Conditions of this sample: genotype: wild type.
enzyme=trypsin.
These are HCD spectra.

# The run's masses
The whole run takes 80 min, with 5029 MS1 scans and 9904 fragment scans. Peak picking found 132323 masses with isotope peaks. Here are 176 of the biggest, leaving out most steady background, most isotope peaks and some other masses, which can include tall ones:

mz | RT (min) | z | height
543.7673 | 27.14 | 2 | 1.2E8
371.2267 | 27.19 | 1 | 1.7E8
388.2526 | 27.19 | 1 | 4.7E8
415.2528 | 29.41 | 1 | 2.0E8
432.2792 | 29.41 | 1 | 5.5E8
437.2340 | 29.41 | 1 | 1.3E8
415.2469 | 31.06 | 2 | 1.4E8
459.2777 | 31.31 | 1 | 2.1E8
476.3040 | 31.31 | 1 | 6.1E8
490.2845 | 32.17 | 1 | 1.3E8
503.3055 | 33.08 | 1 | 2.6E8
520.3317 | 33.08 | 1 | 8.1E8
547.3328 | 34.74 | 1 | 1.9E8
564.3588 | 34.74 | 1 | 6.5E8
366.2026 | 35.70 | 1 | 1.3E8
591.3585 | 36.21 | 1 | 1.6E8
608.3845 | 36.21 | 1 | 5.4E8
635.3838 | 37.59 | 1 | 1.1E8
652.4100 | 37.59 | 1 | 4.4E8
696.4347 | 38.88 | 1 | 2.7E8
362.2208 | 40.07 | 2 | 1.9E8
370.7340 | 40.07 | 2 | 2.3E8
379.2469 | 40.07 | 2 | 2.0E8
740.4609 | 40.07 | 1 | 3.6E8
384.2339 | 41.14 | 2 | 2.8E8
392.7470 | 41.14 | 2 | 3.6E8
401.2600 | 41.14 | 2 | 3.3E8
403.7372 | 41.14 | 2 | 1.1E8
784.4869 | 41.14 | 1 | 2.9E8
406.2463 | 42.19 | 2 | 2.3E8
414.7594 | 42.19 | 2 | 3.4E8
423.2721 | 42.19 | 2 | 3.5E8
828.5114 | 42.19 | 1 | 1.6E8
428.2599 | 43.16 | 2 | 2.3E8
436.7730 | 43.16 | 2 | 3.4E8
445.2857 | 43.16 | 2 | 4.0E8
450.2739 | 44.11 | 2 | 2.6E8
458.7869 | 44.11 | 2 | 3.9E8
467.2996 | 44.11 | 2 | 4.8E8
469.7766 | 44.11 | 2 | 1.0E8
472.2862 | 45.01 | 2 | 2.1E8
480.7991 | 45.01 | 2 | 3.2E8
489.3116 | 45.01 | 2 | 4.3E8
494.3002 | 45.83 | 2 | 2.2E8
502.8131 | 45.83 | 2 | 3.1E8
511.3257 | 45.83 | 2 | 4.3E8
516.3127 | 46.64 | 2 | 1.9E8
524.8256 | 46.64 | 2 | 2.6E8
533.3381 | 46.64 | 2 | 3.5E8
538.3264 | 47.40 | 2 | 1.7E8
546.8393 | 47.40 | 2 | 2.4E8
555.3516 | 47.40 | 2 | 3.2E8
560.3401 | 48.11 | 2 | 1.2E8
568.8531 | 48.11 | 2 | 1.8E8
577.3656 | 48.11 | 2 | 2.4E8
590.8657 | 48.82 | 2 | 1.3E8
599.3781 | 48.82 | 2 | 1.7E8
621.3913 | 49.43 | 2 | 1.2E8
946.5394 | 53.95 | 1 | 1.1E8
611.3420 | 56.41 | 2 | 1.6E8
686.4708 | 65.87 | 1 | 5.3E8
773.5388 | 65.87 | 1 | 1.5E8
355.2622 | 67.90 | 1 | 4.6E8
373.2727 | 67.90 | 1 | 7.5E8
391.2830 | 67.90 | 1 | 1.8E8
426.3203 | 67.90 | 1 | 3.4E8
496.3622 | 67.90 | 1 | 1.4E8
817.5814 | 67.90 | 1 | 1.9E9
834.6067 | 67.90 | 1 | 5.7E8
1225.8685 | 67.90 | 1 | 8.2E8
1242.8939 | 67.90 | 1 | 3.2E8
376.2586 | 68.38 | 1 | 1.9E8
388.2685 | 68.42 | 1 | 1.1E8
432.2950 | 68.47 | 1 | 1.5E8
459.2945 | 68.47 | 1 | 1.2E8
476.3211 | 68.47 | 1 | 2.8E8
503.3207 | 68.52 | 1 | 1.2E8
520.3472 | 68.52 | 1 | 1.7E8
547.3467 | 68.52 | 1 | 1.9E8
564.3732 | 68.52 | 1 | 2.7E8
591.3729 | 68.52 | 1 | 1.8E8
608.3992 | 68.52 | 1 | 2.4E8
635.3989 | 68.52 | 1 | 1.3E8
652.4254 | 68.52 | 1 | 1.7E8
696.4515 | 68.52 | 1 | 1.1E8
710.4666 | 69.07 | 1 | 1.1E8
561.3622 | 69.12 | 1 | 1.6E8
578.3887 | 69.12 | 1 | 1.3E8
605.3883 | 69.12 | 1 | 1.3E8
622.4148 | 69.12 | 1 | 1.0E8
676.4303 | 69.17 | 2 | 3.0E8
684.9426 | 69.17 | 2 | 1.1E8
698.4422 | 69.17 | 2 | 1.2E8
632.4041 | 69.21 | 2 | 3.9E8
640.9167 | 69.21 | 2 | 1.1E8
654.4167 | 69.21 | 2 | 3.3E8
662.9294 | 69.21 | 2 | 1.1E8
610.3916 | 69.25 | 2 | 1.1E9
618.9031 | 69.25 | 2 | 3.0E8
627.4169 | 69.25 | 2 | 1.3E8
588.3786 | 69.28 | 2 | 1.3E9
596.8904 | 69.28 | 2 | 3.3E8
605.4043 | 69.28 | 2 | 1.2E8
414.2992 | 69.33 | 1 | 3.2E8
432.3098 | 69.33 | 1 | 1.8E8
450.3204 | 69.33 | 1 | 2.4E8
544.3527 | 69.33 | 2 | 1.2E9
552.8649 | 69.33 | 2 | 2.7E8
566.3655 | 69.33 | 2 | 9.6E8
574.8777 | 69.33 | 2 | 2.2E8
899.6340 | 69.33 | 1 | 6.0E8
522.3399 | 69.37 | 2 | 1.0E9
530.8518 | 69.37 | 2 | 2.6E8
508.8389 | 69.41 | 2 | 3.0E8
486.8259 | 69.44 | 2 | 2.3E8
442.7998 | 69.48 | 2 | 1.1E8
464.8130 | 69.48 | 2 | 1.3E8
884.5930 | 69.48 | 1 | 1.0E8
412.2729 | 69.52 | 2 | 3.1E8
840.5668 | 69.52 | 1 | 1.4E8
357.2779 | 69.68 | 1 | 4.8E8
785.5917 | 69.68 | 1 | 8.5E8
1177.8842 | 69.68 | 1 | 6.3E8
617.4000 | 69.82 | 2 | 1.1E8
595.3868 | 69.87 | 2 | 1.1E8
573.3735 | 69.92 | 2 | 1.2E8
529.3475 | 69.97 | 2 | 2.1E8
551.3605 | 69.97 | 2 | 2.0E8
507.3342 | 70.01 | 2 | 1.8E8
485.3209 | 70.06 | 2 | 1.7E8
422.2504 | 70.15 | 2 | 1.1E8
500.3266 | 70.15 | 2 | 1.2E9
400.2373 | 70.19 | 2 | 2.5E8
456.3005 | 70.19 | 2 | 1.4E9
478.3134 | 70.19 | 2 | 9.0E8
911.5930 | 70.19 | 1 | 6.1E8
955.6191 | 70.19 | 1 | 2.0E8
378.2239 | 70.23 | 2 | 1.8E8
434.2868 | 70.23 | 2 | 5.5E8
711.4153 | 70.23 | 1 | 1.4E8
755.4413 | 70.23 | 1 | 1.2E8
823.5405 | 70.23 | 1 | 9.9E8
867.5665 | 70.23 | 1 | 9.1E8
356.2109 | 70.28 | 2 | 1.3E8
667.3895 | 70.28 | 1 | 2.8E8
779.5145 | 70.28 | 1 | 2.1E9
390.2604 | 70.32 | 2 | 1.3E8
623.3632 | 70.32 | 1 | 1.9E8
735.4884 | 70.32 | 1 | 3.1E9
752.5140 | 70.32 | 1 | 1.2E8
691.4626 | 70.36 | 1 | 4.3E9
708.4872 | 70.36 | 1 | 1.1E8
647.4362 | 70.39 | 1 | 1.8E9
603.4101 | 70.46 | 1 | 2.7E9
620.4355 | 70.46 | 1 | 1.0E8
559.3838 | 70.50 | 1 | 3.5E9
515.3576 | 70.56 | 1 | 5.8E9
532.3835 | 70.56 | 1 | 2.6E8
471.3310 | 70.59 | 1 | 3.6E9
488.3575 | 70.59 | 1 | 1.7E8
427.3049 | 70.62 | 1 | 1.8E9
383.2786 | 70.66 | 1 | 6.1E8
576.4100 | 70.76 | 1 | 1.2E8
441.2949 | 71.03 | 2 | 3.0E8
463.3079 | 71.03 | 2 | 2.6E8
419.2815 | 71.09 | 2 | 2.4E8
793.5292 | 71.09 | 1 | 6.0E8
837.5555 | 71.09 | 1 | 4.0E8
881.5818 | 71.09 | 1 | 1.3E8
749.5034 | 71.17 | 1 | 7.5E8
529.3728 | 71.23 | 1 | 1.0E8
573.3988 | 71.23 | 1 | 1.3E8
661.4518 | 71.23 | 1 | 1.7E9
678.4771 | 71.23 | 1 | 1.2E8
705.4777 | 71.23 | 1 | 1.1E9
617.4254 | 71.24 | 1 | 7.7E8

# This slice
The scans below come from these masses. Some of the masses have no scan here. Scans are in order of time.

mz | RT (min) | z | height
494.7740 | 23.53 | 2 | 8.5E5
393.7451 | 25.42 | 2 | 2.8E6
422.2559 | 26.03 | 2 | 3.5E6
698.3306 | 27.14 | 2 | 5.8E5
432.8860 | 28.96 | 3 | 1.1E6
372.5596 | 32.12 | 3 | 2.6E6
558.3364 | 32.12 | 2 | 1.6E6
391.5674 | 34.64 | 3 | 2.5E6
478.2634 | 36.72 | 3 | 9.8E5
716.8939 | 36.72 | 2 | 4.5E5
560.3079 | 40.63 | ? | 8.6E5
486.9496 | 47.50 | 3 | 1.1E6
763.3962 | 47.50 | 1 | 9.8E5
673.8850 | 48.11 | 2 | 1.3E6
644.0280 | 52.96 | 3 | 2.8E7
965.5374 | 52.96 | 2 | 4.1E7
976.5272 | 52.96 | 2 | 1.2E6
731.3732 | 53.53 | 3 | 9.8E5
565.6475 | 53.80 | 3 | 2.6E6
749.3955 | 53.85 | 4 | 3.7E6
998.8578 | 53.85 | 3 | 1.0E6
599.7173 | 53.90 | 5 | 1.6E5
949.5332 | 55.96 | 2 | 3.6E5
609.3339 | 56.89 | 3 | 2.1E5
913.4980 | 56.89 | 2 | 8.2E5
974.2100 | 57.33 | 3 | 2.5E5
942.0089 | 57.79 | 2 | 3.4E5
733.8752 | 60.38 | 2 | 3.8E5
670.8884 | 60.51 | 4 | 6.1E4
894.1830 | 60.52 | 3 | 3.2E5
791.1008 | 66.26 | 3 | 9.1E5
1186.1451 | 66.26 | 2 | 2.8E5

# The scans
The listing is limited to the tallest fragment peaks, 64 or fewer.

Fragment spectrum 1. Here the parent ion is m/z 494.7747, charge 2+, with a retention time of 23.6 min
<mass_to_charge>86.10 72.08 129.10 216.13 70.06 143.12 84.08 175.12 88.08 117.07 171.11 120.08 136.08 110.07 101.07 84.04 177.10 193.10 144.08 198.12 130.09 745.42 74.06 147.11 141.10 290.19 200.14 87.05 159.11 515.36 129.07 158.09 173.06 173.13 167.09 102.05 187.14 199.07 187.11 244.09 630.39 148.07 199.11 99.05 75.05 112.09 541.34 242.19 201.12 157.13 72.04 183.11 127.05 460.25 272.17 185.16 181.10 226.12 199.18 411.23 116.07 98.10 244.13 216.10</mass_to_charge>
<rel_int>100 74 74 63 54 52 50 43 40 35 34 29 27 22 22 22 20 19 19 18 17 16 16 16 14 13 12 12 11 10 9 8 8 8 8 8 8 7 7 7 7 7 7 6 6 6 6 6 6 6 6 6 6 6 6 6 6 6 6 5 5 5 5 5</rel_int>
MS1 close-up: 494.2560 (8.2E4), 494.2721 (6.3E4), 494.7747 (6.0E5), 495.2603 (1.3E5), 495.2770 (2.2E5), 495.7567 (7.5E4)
Top candidate: (+57.02)-SVDDVIKR
Certainty: tentative
Labelled peaks:
175.12 y1
515.36 y4
630.39 y5
745.42 y6
244.13 b2
158.09 y1-17
226.12 b2-18
117.07 a1
216.13 a2
72.08 V immonium
84.08 K-17 immonium
86.10 L/I immonium
112.09 R-17 immonium

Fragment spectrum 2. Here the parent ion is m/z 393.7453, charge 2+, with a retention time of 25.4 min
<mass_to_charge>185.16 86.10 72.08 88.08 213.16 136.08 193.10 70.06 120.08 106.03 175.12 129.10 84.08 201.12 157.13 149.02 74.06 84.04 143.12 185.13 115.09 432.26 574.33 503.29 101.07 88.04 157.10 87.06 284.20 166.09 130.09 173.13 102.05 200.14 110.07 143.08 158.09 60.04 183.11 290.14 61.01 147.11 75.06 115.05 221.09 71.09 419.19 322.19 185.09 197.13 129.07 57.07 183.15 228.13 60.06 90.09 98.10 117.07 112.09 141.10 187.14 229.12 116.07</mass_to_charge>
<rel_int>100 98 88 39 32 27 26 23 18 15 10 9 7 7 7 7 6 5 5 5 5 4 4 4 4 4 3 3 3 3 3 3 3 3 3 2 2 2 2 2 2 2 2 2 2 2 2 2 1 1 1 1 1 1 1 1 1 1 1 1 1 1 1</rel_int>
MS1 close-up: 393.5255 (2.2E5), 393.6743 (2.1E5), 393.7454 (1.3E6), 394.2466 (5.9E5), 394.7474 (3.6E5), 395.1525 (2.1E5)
Top candidate: VLAAGSLR
Certainty: fair
Labelled peaks:
175.12 y1
432.26 y4
503.29 y5
574.33 y6
213.16 b2
284.20 b3
158.09 y1-17
185.16 a2
101.07 internal-AG-28
115.09 internal-AA-28
129.07 internal-AG
143.08 internal-AA
157.13 internal-LA-28
173.13 internal-SL-28
183.11 internal-SL-18
185.13 internal-LA
201.12 internal-SL
60.04 S immonium
72.08 V immonium
86.10 L/I immonium
112.09 R-17 immonium

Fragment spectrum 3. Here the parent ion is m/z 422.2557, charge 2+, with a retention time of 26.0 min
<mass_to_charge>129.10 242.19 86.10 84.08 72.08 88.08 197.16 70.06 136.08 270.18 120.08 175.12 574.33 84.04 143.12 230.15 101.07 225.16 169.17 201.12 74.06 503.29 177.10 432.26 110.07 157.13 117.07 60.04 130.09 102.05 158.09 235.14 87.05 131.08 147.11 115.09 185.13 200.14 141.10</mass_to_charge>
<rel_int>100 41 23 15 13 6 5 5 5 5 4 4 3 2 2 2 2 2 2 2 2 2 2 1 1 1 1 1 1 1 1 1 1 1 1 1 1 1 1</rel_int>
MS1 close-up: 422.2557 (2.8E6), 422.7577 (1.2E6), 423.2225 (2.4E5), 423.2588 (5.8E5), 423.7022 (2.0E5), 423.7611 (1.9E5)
Top candidate: (+57.02)-VLAAGSLR
Certainty: tentative
Labelled peaks:
175.12 y1
432.26 y4
503.29 y5
574.33 y6
270.18 b2
158.09 y1-17
129.10 a1
242.19 a2
157.13 internal-LA-28
185.13 internal-LA
201.12 internal-SL
60.04 S immonium
72.08 V immonium
86.10 L/I immonium

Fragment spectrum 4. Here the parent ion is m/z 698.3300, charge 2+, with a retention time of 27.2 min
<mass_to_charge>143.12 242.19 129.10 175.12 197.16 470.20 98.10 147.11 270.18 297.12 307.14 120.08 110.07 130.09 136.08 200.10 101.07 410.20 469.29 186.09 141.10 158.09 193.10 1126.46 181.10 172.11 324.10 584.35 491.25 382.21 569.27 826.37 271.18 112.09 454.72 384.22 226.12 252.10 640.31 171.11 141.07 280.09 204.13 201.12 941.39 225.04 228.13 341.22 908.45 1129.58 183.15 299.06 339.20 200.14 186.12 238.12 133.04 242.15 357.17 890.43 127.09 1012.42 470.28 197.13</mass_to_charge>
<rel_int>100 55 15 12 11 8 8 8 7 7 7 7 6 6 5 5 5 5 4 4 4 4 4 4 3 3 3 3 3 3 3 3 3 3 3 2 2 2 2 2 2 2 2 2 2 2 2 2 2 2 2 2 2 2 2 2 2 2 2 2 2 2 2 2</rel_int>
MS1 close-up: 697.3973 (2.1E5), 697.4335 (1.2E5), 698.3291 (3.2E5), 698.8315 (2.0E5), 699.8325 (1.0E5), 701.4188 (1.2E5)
Top candidate: (+57.02)-LVNADGEAVYC(+57.02)K
Certainty: good
Labelled peaks:
147.11 y1
307.14 y2
470.20 y3
569.27 y4
640.31 y5
826.37 y7
941.39 y8
171.11 b1
270.18 b2
384.22 b3
129.10 y1-18
130.09 y1-17
908.45 b9-18
143.12 a1
242.19 a2
158.09 internal-NA-28
186.09 internal-NA
324.10 internal-YC(+57.02)
357.17 internal-GEAV
133.04 C(cam) immonium
136.08 Y immonium

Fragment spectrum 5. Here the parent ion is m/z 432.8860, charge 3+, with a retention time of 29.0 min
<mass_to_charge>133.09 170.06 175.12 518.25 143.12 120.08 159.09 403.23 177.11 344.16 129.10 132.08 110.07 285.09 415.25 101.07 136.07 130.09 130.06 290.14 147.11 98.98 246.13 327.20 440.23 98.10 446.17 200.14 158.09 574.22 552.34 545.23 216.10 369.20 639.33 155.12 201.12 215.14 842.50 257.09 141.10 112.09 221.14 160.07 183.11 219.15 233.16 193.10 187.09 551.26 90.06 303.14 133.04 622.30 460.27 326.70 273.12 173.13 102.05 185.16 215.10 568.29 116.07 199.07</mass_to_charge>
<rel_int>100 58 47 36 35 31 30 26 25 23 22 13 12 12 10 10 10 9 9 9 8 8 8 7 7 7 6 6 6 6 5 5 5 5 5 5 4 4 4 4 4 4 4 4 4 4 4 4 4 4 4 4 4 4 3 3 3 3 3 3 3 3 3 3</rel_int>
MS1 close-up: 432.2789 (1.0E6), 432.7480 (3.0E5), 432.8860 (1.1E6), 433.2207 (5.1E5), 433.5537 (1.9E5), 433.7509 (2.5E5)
Top candidate: (+57.02)-LC(+57.02)DVLAQAGHR
Certainty: fair
Labelled peaks:
175.12 y1
369.20 y3
440.23 y4
568.29 y5
639.33 y6
446.17 b3
545.23 b4
158.09 y1-17
551.26 y5-17
622.30 y6-17
143.12 a1
303.14 a2
101.07 Q immonium
110.07 H immonium
112.09 R-17 immonium
133.04 C(cam) immonium

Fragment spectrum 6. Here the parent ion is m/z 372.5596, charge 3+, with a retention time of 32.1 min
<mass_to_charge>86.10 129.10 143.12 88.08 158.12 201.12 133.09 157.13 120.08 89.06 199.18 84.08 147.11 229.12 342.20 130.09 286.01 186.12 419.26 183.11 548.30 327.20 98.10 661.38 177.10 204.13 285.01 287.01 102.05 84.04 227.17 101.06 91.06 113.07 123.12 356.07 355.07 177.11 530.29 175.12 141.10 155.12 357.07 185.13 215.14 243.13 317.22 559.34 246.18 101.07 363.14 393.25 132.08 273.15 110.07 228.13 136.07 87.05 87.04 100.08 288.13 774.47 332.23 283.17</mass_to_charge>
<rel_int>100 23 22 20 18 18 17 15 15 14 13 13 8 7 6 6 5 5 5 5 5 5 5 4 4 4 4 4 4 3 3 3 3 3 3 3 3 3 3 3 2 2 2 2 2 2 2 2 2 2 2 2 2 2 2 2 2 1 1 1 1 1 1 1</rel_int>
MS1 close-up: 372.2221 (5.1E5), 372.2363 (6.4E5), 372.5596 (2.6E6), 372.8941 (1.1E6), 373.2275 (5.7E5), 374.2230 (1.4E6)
Top candidate: ILDLIESGKK
Certainty: firm
Labelled peaks:
147.11 y1
332.23 y3
419.26 y4
548.30 y5
661.38 y6
774.47 y7
227.17 b2
342.20 b3
129.10 y1-18
130.09 y1-17
530.29 y5-18
199.18 a2
273.15 internal-SGK
84.04 E-18 immonium
84.08 K-17 immonium
86.10 L/I immonium
102.05 E immonium

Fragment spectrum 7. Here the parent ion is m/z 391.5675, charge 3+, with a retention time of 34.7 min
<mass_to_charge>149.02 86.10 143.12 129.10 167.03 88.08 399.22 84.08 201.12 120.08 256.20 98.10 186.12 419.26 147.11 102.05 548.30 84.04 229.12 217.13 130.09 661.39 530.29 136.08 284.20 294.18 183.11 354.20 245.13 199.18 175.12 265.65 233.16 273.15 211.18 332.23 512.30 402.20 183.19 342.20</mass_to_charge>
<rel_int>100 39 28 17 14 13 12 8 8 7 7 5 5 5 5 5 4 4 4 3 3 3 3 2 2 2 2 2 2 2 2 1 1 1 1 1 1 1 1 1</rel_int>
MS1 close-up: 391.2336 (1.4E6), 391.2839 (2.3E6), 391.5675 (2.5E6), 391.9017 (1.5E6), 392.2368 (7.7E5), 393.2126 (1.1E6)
Against scan 6, this peptide measures about 57.02 Da heavier. Recurring here: scan 6's y1, y3, y4, y5 and y6. Moved by the same mass: scan 6's b2 to 284.20, b3 to 399.22.
Top candidate: (+57.02)-ILDLIESGKK
Certainty: fair
Labelled peaks:
147.11 y1
332.23 y3
419.26 y4
548.30 y5
661.39 y6
284.20 b2
399.22 b3
512.30 b4
129.10 y1-18
130.09 y1-17
530.29 y5-18
265.65 y5-18(2+)
143.12 a1
256.20 a2
273.15 internal-SGK
342.20 internal-LDL
402.20 internal-ESGK
84.04 E-18 immonium
84.08 K-17 immonium
86.10 L/I immonium
102.05 E immonium

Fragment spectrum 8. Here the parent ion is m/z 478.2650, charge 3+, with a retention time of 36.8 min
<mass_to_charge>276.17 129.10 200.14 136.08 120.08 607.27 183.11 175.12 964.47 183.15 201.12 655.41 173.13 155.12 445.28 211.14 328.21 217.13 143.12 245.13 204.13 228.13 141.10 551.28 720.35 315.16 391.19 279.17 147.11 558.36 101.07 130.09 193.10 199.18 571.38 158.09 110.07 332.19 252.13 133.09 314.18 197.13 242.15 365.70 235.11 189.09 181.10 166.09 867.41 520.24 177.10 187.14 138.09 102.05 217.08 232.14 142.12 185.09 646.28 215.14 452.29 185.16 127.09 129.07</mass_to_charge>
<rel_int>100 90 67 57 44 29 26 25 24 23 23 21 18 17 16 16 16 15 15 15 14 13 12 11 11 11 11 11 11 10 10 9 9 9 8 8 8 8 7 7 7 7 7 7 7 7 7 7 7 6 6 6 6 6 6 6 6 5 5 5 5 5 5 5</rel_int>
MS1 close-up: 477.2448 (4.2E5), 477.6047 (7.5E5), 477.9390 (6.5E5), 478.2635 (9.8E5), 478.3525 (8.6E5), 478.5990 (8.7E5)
Top candidate: NLIKPFLSEDTR
Certainty: firm
Labelled peaks:
175.12 y1
276.17 y2
391.19 y3
520.24 y4
607.27 y5
720.35 y6
867.41 y7
964.47 y8
228.13 b2
158.09 y1-17
452.29 b4-17
200.14 a2
102.05 E immonium
120.08 F immonium

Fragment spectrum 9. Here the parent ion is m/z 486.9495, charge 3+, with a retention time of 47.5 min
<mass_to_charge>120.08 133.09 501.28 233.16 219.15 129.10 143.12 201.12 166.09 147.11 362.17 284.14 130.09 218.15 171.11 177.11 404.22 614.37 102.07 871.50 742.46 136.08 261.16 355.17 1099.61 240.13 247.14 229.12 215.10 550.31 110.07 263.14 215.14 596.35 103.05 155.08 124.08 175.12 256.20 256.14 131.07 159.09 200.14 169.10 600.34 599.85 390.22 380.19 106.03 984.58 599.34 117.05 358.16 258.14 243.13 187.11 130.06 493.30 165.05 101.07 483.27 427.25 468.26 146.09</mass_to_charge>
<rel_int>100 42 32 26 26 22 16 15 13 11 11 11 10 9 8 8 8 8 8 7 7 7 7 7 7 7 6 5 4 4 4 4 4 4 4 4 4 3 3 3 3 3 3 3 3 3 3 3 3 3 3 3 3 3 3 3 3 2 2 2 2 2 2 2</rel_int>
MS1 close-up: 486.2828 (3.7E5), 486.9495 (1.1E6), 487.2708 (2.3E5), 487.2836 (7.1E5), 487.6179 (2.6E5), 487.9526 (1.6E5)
Top candidate: IFVDIEKLPWAK
Certainty: firm
Labelled peaks:
147.11 y1
218.15 y2
404.22 y3
501.28 y4
614.37 y5
742.46 y6
871.50 y7
984.58 y8
1099.61 y9
550.31 y9(2+)
599.85 y10(2+)
261.16 b2
129.10 y1-18
130.09 y1-17
200.14 y2-18
201.12 y2-17
483.27 y4-18
427.25 y7-18(2+)
233.16 a2
187.11 internal-VD-28
215.10 internal-VD
215.14 internal-IE-28
219.15 internal-FV-28
229.12 internal-DI
240.13 internal-EK-18
243.13 internal-IE
247.14 internal-FV
256.14 internal-PW-28
258.14 internal-EK
284.14 internal-PW
355.17 internal-PWA
358.16 internal-DIE
362.17 internal-FVD
468.26 internal-LPWA
120.08 F immonium
159.09 W immonium
600.34 y10(2+) iso1

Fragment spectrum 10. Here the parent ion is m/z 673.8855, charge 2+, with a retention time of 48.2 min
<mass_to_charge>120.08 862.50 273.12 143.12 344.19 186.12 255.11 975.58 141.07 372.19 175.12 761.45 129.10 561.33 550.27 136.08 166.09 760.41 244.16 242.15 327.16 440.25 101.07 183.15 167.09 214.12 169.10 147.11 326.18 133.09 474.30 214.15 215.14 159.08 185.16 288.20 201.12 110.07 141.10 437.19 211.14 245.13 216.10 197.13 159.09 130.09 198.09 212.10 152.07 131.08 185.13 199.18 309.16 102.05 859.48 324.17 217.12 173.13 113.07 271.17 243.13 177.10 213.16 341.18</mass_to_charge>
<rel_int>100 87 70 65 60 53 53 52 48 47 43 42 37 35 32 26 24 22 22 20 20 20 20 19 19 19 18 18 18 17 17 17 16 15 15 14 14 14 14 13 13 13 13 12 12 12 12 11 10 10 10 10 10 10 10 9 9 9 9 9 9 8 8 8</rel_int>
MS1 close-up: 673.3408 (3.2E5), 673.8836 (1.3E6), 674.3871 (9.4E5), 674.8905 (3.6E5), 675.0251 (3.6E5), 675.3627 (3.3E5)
Top candidate: GTNVITSLSSVLR
Certainty: firm
Labelled peaks:
175.12 y1
288.20 y2
474.30 y4
561.33 y5
761.45 y7
862.50 y8
975.58 y9
159.08 b2
273.12 b3
372.19 b4
271.17 y2-17
141.07 b2-18
255.11 b3-18
131.08 a2
245.13 a3
344.19 a4

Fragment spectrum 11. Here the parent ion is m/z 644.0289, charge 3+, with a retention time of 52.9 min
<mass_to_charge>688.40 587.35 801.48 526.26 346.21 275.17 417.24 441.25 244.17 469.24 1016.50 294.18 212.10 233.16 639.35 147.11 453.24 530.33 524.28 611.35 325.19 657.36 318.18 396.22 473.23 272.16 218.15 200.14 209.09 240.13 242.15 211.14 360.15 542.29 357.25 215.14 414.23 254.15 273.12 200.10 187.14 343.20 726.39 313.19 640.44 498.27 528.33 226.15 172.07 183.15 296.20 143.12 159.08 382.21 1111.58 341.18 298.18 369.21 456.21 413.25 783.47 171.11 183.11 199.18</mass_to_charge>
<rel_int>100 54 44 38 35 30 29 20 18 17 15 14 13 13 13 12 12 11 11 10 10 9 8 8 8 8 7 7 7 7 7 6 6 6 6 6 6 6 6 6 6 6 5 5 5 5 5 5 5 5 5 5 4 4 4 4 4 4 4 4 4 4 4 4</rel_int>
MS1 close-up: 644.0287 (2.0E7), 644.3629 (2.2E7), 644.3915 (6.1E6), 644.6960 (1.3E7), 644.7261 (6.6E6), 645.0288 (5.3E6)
Top candidate: EPLFGISTGNIITGLAAGAK
Certainty: firm
Labelled peaks:
147.11 y1
218.15 y2
275.17 y3
346.21 y4
417.24 y5
530.33 y6
587.35 y7
294.18 y7(2+)
688.40 y8
801.48 y9
657.36 b6
1016.50 b10
200.14 y2-18
783.47 y9-18
209.09 b2-18
469.24 b4-18
526.26 b5-18
639.35 b6-18
726.39 b7-18
1111.58 b11-18
143.12 internal-GI-28
159.08 internal-TG
171.11 internal-GI
172.07 internal-GN
183.15 internal-PL-28
187.14 internal-IT-28
200.10 internal-AAG
211.14 internal-PL
215.14 internal-IT
242.15 internal-GLA
254.15 internal-ITG-18
272.16 internal-ITG
273.12 internal-TGN
313.19 internal-GLAA
318.18 internal-LFG
343.20 internal-TGLA
360.15 internal-STGN

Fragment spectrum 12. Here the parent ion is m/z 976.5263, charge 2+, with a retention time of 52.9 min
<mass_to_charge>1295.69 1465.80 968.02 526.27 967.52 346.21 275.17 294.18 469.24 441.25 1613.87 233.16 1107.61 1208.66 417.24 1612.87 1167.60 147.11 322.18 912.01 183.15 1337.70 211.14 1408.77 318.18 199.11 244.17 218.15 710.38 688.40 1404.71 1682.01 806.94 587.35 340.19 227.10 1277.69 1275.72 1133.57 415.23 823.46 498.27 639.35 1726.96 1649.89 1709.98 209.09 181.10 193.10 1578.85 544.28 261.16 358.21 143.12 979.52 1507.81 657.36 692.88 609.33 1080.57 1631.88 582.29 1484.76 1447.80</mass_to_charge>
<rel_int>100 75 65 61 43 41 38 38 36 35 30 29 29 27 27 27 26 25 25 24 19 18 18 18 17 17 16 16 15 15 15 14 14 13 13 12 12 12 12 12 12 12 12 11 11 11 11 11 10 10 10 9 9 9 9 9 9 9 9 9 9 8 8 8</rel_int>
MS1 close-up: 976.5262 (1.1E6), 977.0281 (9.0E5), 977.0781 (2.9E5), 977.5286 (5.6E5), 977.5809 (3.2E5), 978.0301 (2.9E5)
Top candidate: unknown

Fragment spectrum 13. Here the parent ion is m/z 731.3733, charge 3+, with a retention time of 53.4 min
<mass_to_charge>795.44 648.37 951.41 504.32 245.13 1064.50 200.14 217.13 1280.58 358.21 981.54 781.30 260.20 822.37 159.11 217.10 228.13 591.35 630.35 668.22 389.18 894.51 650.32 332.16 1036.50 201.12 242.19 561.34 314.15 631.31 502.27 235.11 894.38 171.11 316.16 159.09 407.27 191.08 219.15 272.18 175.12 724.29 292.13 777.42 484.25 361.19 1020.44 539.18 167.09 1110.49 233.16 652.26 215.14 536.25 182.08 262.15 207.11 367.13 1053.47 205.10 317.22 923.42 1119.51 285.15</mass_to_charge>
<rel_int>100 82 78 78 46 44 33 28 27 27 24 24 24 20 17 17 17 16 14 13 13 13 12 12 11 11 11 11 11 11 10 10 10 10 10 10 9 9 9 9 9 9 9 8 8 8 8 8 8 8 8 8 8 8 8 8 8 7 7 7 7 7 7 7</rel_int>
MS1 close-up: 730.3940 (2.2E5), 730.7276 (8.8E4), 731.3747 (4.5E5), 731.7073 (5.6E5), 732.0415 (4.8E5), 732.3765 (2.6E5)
Top candidate: (+57.02)-AVIGDHGDEIFSVFGSPFLK
Certainty: fair
Labelled peaks:
260.20 y2
407.27 y3
504.32 y4
591.35 y5
648.37 y6
795.44 y7
894.51 y8
981.54 y9
228.13 b2
650.32 b6
822.37 b8
951.41 b9
1064.50 b10
242.19 y2-18
630.35 y6-18
777.42 y7-18
1280.58 b12-18
200.14 a2
923.42 a9
1036.50 a10
171.11 internal-IG
205.10 internal-FG
207.11 internal-FS-28
217.10 internal-FS-18
217.13 internal-PF-28
235.11 internal-FS
245.13 internal-PF
292.13 internal-FGS
314.15 internal-SPF-18
332.16 internal-SPF
358.21 internal-PFL
367.13 internal-GDHG
389.18 internal-FGSP

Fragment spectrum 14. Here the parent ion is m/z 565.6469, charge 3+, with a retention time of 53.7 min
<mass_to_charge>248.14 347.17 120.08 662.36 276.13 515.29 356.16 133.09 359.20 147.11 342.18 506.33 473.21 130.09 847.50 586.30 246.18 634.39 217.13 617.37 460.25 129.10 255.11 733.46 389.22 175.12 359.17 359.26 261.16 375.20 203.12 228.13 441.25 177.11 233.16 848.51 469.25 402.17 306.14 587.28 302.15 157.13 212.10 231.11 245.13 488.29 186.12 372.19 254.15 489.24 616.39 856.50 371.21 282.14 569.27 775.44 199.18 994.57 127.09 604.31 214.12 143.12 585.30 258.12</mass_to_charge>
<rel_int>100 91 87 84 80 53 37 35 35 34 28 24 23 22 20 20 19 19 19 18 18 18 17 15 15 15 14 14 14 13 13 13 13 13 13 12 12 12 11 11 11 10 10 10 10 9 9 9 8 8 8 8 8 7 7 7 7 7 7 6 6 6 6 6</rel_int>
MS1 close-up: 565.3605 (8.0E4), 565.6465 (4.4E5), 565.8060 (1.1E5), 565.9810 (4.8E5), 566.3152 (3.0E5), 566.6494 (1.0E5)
Top candidate: (+57.02)-AFAISGPFNVQFLVK
Certainty: fair
Labelled peaks:
147.11 y1
246.18 y2
359.26 y3
506.33 y4
634.39 y5
733.46 y6
847.50 y7
994.57 y8
276.13 b2
347.17 b3
460.25 b4
604.31 b6
129.10 y1-18
130.09 y1-17
617.37 y5-17
258.12 b2-18
586.30 b6-18
248.14 a2
186.12 internal-NV-28
214.12 internal-NV
217.13 internal-PF-28
228.13 internal-VQ
233.16 internal-FL-28
245.13 internal-PF
261.16 internal-FL
302.15 internal-GPF
342.18 internal-NVQ
359.17 internal-PFN
375.20 internal-VQF
389.22 internal-QFL
120.08 F immonium

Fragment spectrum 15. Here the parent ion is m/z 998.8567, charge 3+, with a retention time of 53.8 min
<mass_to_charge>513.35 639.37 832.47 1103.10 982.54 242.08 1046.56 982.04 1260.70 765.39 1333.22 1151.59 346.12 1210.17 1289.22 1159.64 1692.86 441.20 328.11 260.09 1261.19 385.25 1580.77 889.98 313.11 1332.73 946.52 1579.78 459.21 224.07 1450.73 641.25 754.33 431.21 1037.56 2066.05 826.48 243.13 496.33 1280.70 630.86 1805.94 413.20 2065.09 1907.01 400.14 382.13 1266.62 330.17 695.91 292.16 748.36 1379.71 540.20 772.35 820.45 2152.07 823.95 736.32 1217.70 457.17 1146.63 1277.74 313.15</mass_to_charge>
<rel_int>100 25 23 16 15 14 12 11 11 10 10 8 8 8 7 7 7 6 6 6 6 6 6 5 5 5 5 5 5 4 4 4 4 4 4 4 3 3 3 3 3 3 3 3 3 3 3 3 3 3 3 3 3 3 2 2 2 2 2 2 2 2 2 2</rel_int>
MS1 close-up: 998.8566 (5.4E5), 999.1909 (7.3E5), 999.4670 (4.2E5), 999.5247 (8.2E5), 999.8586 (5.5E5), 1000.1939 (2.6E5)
Top candidate: DGSASGTTLLEALDC(+57.02)ILPPTRPTDKPLR
Certainty: firm
Labelled peaks:
385.25 y3
513.35 y4
826.48 y7
1277.74 y11
639.37 y11(2+)
695.91 y12(2+)
832.47 y14(2+)
889.98 y15(2+)
946.52 y16(2+)
982.04 y17(2+)
1046.56 y18(2+)
1103.10 y19(2+)
1159.64 y20(2+)
1210.17 y21(2+)
1260.70 y22(2+)
1289.22 y23(2+)
1332.73 y24(2+)
260.09 b3
496.33 y4-17
630.86 y11-17(2+)
823.95 y14-17(2+)
1037.56 y18-18(2+)
1280.70 y23-17(2+)
242.08 b3-18
313.11 b4-18
400.14 b5-18
457.17 b6-18
772.35 b9-18
2152.07 b21-17
243.13 internal-LE
982.54 y17(2+) iso1
1333.22 y24(2+) iso1

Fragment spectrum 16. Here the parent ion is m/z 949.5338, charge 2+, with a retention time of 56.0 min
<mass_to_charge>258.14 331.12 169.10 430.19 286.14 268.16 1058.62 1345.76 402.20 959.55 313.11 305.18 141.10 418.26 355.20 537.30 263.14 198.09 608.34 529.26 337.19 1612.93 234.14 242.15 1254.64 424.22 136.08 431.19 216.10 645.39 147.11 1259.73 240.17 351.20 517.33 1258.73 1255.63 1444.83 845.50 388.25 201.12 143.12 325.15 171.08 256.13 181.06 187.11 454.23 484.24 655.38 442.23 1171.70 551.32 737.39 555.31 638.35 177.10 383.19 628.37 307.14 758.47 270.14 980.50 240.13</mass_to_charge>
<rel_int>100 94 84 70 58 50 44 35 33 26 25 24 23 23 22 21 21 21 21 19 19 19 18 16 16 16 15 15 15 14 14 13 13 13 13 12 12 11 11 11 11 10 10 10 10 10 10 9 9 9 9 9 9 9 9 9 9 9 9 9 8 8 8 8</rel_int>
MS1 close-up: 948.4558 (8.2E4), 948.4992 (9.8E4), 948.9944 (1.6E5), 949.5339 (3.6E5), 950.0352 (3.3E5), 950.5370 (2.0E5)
Top candidate: (+57.02)-VEPAVSSIVNSIQVLASK
Certainty: fair
Labelled peaks:
147.11 y1
234.14 y2
305.18 y3
418.26 y4
517.33 y5
645.39 y6
758.47 y7
845.50 y8
959.55 y9
1058.62 y10
1171.70 y11
1258.73 y12
1345.76 y13
1444.83 y14
1612.93 y16
286.14 b2
383.19 b3
454.23 b4
628.37 y6-17
258.14 a2
355.20 a3
268.16 internal-PAV
442.23 internal-PAVSS
555.31 internal-PAVSSI
1259.73 y12 iso1

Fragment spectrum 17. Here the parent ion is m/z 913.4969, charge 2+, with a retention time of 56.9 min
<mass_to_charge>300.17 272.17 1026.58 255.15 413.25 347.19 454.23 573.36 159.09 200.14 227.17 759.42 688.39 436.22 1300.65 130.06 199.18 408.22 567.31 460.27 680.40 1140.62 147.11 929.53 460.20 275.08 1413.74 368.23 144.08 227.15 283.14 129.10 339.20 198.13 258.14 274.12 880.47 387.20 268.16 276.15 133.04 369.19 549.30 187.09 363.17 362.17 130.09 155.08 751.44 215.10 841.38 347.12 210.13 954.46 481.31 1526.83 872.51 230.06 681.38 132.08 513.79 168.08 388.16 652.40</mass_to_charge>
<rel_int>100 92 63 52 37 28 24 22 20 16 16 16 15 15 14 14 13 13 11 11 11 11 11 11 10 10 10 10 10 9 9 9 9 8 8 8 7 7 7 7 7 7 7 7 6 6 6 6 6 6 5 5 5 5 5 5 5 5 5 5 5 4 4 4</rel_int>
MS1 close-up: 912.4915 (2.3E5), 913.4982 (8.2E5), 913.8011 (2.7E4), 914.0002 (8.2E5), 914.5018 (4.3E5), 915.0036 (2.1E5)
Top candidate: WLLLC(+57.02)NPGLADLIAEK
Certainty: firm
Labelled peaks:
147.11 y1
276.15 y2
347.19 y3
460.27 y4
573.36 y5
688.39 y6
759.42 y7
872.51 y8
929.53 y9
1026.58 y10
513.79 y10(2+)
1140.62 y11
1300.65 y12
1413.74 y13
1526.83 y14
300.17 b2
413.25 b3
129.10 y1-18
130.09 y1-17
258.14 y2-18
272.17 a2
155.08 internal-PG
199.18 internal-LL-28
227.17 internal-LL
268.16 internal-PGL
274.12 internal-LC(+57.02)
275.08 internal-C(+57.02)N
339.20 internal-PGLA
387.20 internal-LLC(+57.02)
388.16 internal-LC(+57.02)N
454.23 internal-PGLAD
567.31 internal-PGLADL
133.04 C(cam) immonium
159.09 W immonium

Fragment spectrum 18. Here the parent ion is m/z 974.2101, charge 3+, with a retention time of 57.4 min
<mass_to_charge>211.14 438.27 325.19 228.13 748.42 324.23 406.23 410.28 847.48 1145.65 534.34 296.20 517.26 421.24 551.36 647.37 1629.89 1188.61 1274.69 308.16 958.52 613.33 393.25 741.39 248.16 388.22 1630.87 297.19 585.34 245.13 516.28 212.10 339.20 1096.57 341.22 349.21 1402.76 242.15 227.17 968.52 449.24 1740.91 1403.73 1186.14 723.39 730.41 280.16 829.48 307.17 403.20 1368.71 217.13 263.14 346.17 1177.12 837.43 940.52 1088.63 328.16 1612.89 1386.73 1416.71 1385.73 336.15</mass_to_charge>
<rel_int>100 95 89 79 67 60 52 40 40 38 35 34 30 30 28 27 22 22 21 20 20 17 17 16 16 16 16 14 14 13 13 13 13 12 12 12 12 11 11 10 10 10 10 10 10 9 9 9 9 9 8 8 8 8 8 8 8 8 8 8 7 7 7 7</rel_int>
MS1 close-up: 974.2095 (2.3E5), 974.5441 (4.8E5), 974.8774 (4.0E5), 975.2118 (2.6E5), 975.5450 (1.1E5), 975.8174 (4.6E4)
Top candidate: INPIIPFTGPIQGGLQEGLQVTLQGTTK
Certainty: firm
Labelled peaks:
248.16 y2
349.21 y3
406.23 y4
647.37 y6
748.42 y7
847.48 y8
1088.63 y10
1145.65 y11
1274.69 y12
1402.76 y13
1629.89 y16
228.13 b2
325.19 b3
438.27 b4
551.36 b5
388.22 y4-18
516.28 y5-18
517.26 y5-17
730.41 y7-18
829.48 y8-18
958.52 y9-17
1385.73 y13-17
1740.91 y17-17
1177.12 y23-17(2+)
307.17 b3-18
308.16 b3-17
421.24 b4-17
297.19 a3
410.28 a4
211.14 internal-PI
212.10 internal-NP
217.13 internal-PF-28
227.17 internal-II
242.15 internal-IQ
245.13 internal-PF
324.23 internal-PII
328.16 internal-PFT-18
339.20 internal-PIQ
341.22 internal-LQV
346.17 internal-PFT
403.20 internal-PFTG
613.33 internal-PFTGPI
1386.73 y13-17 iso1

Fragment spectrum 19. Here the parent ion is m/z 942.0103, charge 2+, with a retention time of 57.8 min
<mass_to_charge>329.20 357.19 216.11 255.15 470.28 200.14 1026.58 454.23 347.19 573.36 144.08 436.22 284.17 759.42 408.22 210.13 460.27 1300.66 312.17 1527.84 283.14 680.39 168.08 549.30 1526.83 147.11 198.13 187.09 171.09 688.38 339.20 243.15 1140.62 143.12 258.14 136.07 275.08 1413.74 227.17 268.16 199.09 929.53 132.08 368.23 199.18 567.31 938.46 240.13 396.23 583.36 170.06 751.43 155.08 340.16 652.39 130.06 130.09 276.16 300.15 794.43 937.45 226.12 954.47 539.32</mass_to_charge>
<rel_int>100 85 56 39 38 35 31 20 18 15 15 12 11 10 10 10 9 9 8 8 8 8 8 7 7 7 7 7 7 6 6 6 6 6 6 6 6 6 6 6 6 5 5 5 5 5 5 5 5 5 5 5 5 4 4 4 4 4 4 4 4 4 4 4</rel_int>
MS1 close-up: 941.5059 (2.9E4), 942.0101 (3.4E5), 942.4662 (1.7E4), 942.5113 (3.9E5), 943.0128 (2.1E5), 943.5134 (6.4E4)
Compared with scan 17, this peptide measures about 57.03 Da heavier. Recurring here: that scan's y6, y7, y9, y10, y11, y12, y13 and y14. Moved by the same mass: that scan's b2 to 357.19, b3 to 470.28.
Top candidate: (+57.02)-WLLLC(+57.02)NPGLADLIAEK
Certainty: fair
Labelled peaks:
147.11 y1
276.16 y2
347.19 y3
460.27 y4
573.36 y5
688.38 y6
759.42 y7
929.53 y9
1026.58 y10
1140.62 y11
1300.66 y12
1413.74 y13
1526.83 y14
357.19 b2
470.28 b3
583.36 b4
130.09 y1-17
258.14 y2-18
937.45 b7-17
216.11 a1
329.20 a2
155.08 internal-PG
199.18 internal-LL-28
227.17 internal-LL
268.16 internal-PGL
275.08 internal-C(+57.02)N
300.15 internal-LAD
339.20 internal-PGLA
454.23 internal-PGLAD
567.31 internal-PGLADL
1527.84 y14 iso1

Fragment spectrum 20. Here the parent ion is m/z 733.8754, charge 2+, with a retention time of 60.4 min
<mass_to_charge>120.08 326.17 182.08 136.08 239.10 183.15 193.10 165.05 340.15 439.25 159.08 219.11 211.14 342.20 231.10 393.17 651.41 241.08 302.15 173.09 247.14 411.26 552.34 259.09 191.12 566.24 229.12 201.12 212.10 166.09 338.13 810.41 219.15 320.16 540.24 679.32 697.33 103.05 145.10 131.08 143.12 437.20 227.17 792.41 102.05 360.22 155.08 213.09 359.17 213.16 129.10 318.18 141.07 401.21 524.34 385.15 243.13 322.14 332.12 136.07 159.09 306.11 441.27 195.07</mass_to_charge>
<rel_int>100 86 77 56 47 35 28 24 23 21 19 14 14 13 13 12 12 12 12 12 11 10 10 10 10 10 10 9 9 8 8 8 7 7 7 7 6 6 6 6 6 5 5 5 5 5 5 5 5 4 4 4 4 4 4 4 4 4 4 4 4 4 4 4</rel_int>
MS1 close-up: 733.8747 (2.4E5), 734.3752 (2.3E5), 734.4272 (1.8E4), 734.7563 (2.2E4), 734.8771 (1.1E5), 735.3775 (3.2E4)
Top candidate: EEPIDIIVFATGY
Certainty: firm
Labelled peaks:
182.08 y1
239.10 y2
340.15 y3
259.09 b2
697.33 b6
810.41 b7
322.14 y3-18
393.17 y4-18
540.24 y5-18
241.08 b2-18
338.13 b3-18
566.24 b5-18
679.32 b6-18
792.41 b7-18
102.05 a1
231.10 a2
131.08 internal-TG-28
141.07 internal-TG-18
145.10 internal-AT-28
155.08 internal-AT-18
159.08 internal-TG
173.09 internal-AT
183.15 internal-PI-28
191.12 internal-FA-28
201.12 internal-ID-28
211.14 internal-PI
213.16 internal-IV
219.11 internal-FA
219.15 internal-VF-28
227.17 internal-II
229.12 internal-ID
247.14 internal-VF
302.15 internal-FAT-18
318.18 internal-VFA
320.16 internal-FAT
326.17 internal-PID
342.20 internal-IDI
360.22 internal-IVF
439.25 internal-PIDI
441.27 internal-DIIV
651.41 internal-PIDIIV
120.08 F immonium
136.08 Y immonium

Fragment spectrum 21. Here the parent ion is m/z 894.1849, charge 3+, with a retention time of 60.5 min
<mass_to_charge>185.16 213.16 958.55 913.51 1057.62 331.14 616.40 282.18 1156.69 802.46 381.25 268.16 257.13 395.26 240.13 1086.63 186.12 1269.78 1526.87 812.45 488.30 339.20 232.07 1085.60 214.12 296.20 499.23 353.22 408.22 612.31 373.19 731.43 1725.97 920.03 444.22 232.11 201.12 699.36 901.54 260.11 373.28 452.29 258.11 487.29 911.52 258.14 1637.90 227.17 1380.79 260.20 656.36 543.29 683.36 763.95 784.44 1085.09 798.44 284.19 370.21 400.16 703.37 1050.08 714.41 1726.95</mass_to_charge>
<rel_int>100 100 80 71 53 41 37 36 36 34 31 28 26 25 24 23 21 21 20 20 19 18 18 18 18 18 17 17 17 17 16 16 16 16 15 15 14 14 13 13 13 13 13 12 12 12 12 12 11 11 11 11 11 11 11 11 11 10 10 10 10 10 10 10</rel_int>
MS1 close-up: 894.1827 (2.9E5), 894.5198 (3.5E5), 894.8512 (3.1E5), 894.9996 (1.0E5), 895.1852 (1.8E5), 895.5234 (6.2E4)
Top candidate: VLLSVAC(+57.02)VLAQEQLVVGVADKDLLK
Certainty: firm
Labelled peaks:
260.20 y2
373.28 y3
488.30 y4
616.40 y5
731.43 y6
802.46 y7
901.54 y8
958.55 y9
1057.62 y10
1156.69 y11
1269.78 y12
1526.87 y14
763.95 y14(2+)
1725.97 y16
920.03 y17(2+)
1085.09 y20(2+)
213.16 b2
714.41 y6-17
1380.79 y13-17
1637.90 y15-17
911.52 y17-17(2+)
395.26 b4-18
185.16 a2
201.12 internal-LS
227.17 internal-LL
232.07 internal-AC(+57.02)
232.11 internal-C(+57.02)V-28
240.13 internal-SVA-18
258.11 internal-QE
258.14 internal-SVA
260.11 internal-C(+57.02)V
284.19 internal-VLA
331.14 internal-VAC(+57.02)
373.19 internal-C(+57.02)VL
444.22 internal-AC(+57.02)VL
1085.60 y20(2+) iso1

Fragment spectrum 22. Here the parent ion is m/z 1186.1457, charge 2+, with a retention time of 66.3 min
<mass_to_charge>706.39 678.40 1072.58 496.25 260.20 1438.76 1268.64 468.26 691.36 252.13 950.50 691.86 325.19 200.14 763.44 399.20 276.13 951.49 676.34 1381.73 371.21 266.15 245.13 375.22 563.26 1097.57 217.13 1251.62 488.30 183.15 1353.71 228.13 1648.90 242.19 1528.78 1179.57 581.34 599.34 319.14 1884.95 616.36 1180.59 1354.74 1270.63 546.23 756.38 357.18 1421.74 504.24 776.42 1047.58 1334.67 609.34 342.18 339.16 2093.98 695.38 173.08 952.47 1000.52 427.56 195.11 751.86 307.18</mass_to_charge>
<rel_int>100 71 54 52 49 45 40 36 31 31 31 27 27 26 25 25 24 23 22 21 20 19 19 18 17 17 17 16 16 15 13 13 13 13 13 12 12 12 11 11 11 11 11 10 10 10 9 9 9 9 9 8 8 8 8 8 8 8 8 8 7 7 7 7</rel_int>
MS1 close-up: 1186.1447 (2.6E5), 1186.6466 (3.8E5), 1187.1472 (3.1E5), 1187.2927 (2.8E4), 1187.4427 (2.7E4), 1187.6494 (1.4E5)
Top candidate: NLPPGPFPIPFFGNIFQLDLK
Certainty: firm
Labelled peaks:
260.20 y2
375.22 y3
488.30 y4
616.36 y5
763.44 y6
1047.58 y9
1438.76 y12
1648.90 y14
1072.58 y19(2+)
228.13 b2
325.19 b3
1381.73 b13
242.19 y2-18
599.34 y5-17
1421.74 y12-17
307.18 b3-18
200.14 a2
252.13 internal-PPG
319.14 internal-FGN
342.18 internal-PFP
357.18 internal-QLD
399.20 internal-PGPF
496.25 internal-PPGPF
504.24 internal-FQLD
563.26 internal-PFFGN
609.34 internal-PGPFPI
676.34 internal-PFFGNI

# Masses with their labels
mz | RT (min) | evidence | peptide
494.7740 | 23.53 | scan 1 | (+57.02)-SVDDVIKR (uncertain)
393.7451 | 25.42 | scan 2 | VLAAGSLR (uncertain)
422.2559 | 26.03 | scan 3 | (+57.02)-VLAAGSLR (uncertain)
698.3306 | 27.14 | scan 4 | (+57.02)-LVNADGEAVYC(+57.02)K
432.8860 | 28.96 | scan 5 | (+57.02)-LC(+57.02)DVLAQAGHR (uncertain)
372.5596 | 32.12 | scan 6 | ILDLIESGKK
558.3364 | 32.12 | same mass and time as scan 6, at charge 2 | ILDLIESGKK
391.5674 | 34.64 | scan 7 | (+57.02)-ILDLIESGKK (uncertain)
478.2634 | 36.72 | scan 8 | NLIKPFLSEDTR
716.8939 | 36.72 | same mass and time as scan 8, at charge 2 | NLIKPFLSEDTR
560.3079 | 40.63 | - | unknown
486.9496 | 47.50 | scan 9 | IFVDIEKLPWAK
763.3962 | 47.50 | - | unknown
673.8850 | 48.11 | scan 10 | GTNVITSLSSVLR
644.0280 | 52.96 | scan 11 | EPLFGISTGNIITGLAAGAK
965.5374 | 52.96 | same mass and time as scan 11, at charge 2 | EPLFGISTGNIITGLAAGAK
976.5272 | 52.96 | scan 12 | unknown
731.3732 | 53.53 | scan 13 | (+57.02)-AVIGDHGDEIFSVFGSPFLK (uncertain)
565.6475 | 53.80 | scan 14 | (+57.02)-AFAISGPFNVQFLVK (uncertain)
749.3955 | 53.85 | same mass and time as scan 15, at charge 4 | DGSASGTTLLEALDC(+57.02)ILPPTRPTDKPLR
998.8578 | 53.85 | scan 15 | DGSASGTTLLEALDC(+57.02)ILPPTRPTDKPLR
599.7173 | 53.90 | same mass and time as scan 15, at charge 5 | DGSASGTTLLEALDC(+57.02)ILPPTRPTDKPLR
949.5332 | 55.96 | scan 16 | (+57.02)-VEPAVSSIVNSIQVLASK (uncertain)
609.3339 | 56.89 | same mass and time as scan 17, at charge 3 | WLLLC(+57.02)NPGLADLIAEK
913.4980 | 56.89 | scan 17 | WLLLC(+57.02)NPGLADLIAEK
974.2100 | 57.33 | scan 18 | INPIIPFTGPIQGGLQEGLQVTLQGTTK
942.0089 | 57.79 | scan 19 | (+57.02)-WLLLC(+57.02)NPGLADLIAEK (uncertain)
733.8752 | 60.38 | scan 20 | EEPIDIIVFATGY
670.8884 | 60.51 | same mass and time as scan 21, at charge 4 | VLLSVAC(+57.02)VLAQEQLVVGVADKDLLK
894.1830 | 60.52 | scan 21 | VLLSVAC(+57.02)VLAQEQLVVGVADKDLLK
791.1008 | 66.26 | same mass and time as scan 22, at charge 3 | NLPPGPFPIPFFGNIFQLDLK
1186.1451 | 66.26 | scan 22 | NLPPGPFPIPFFGNIFQLDLK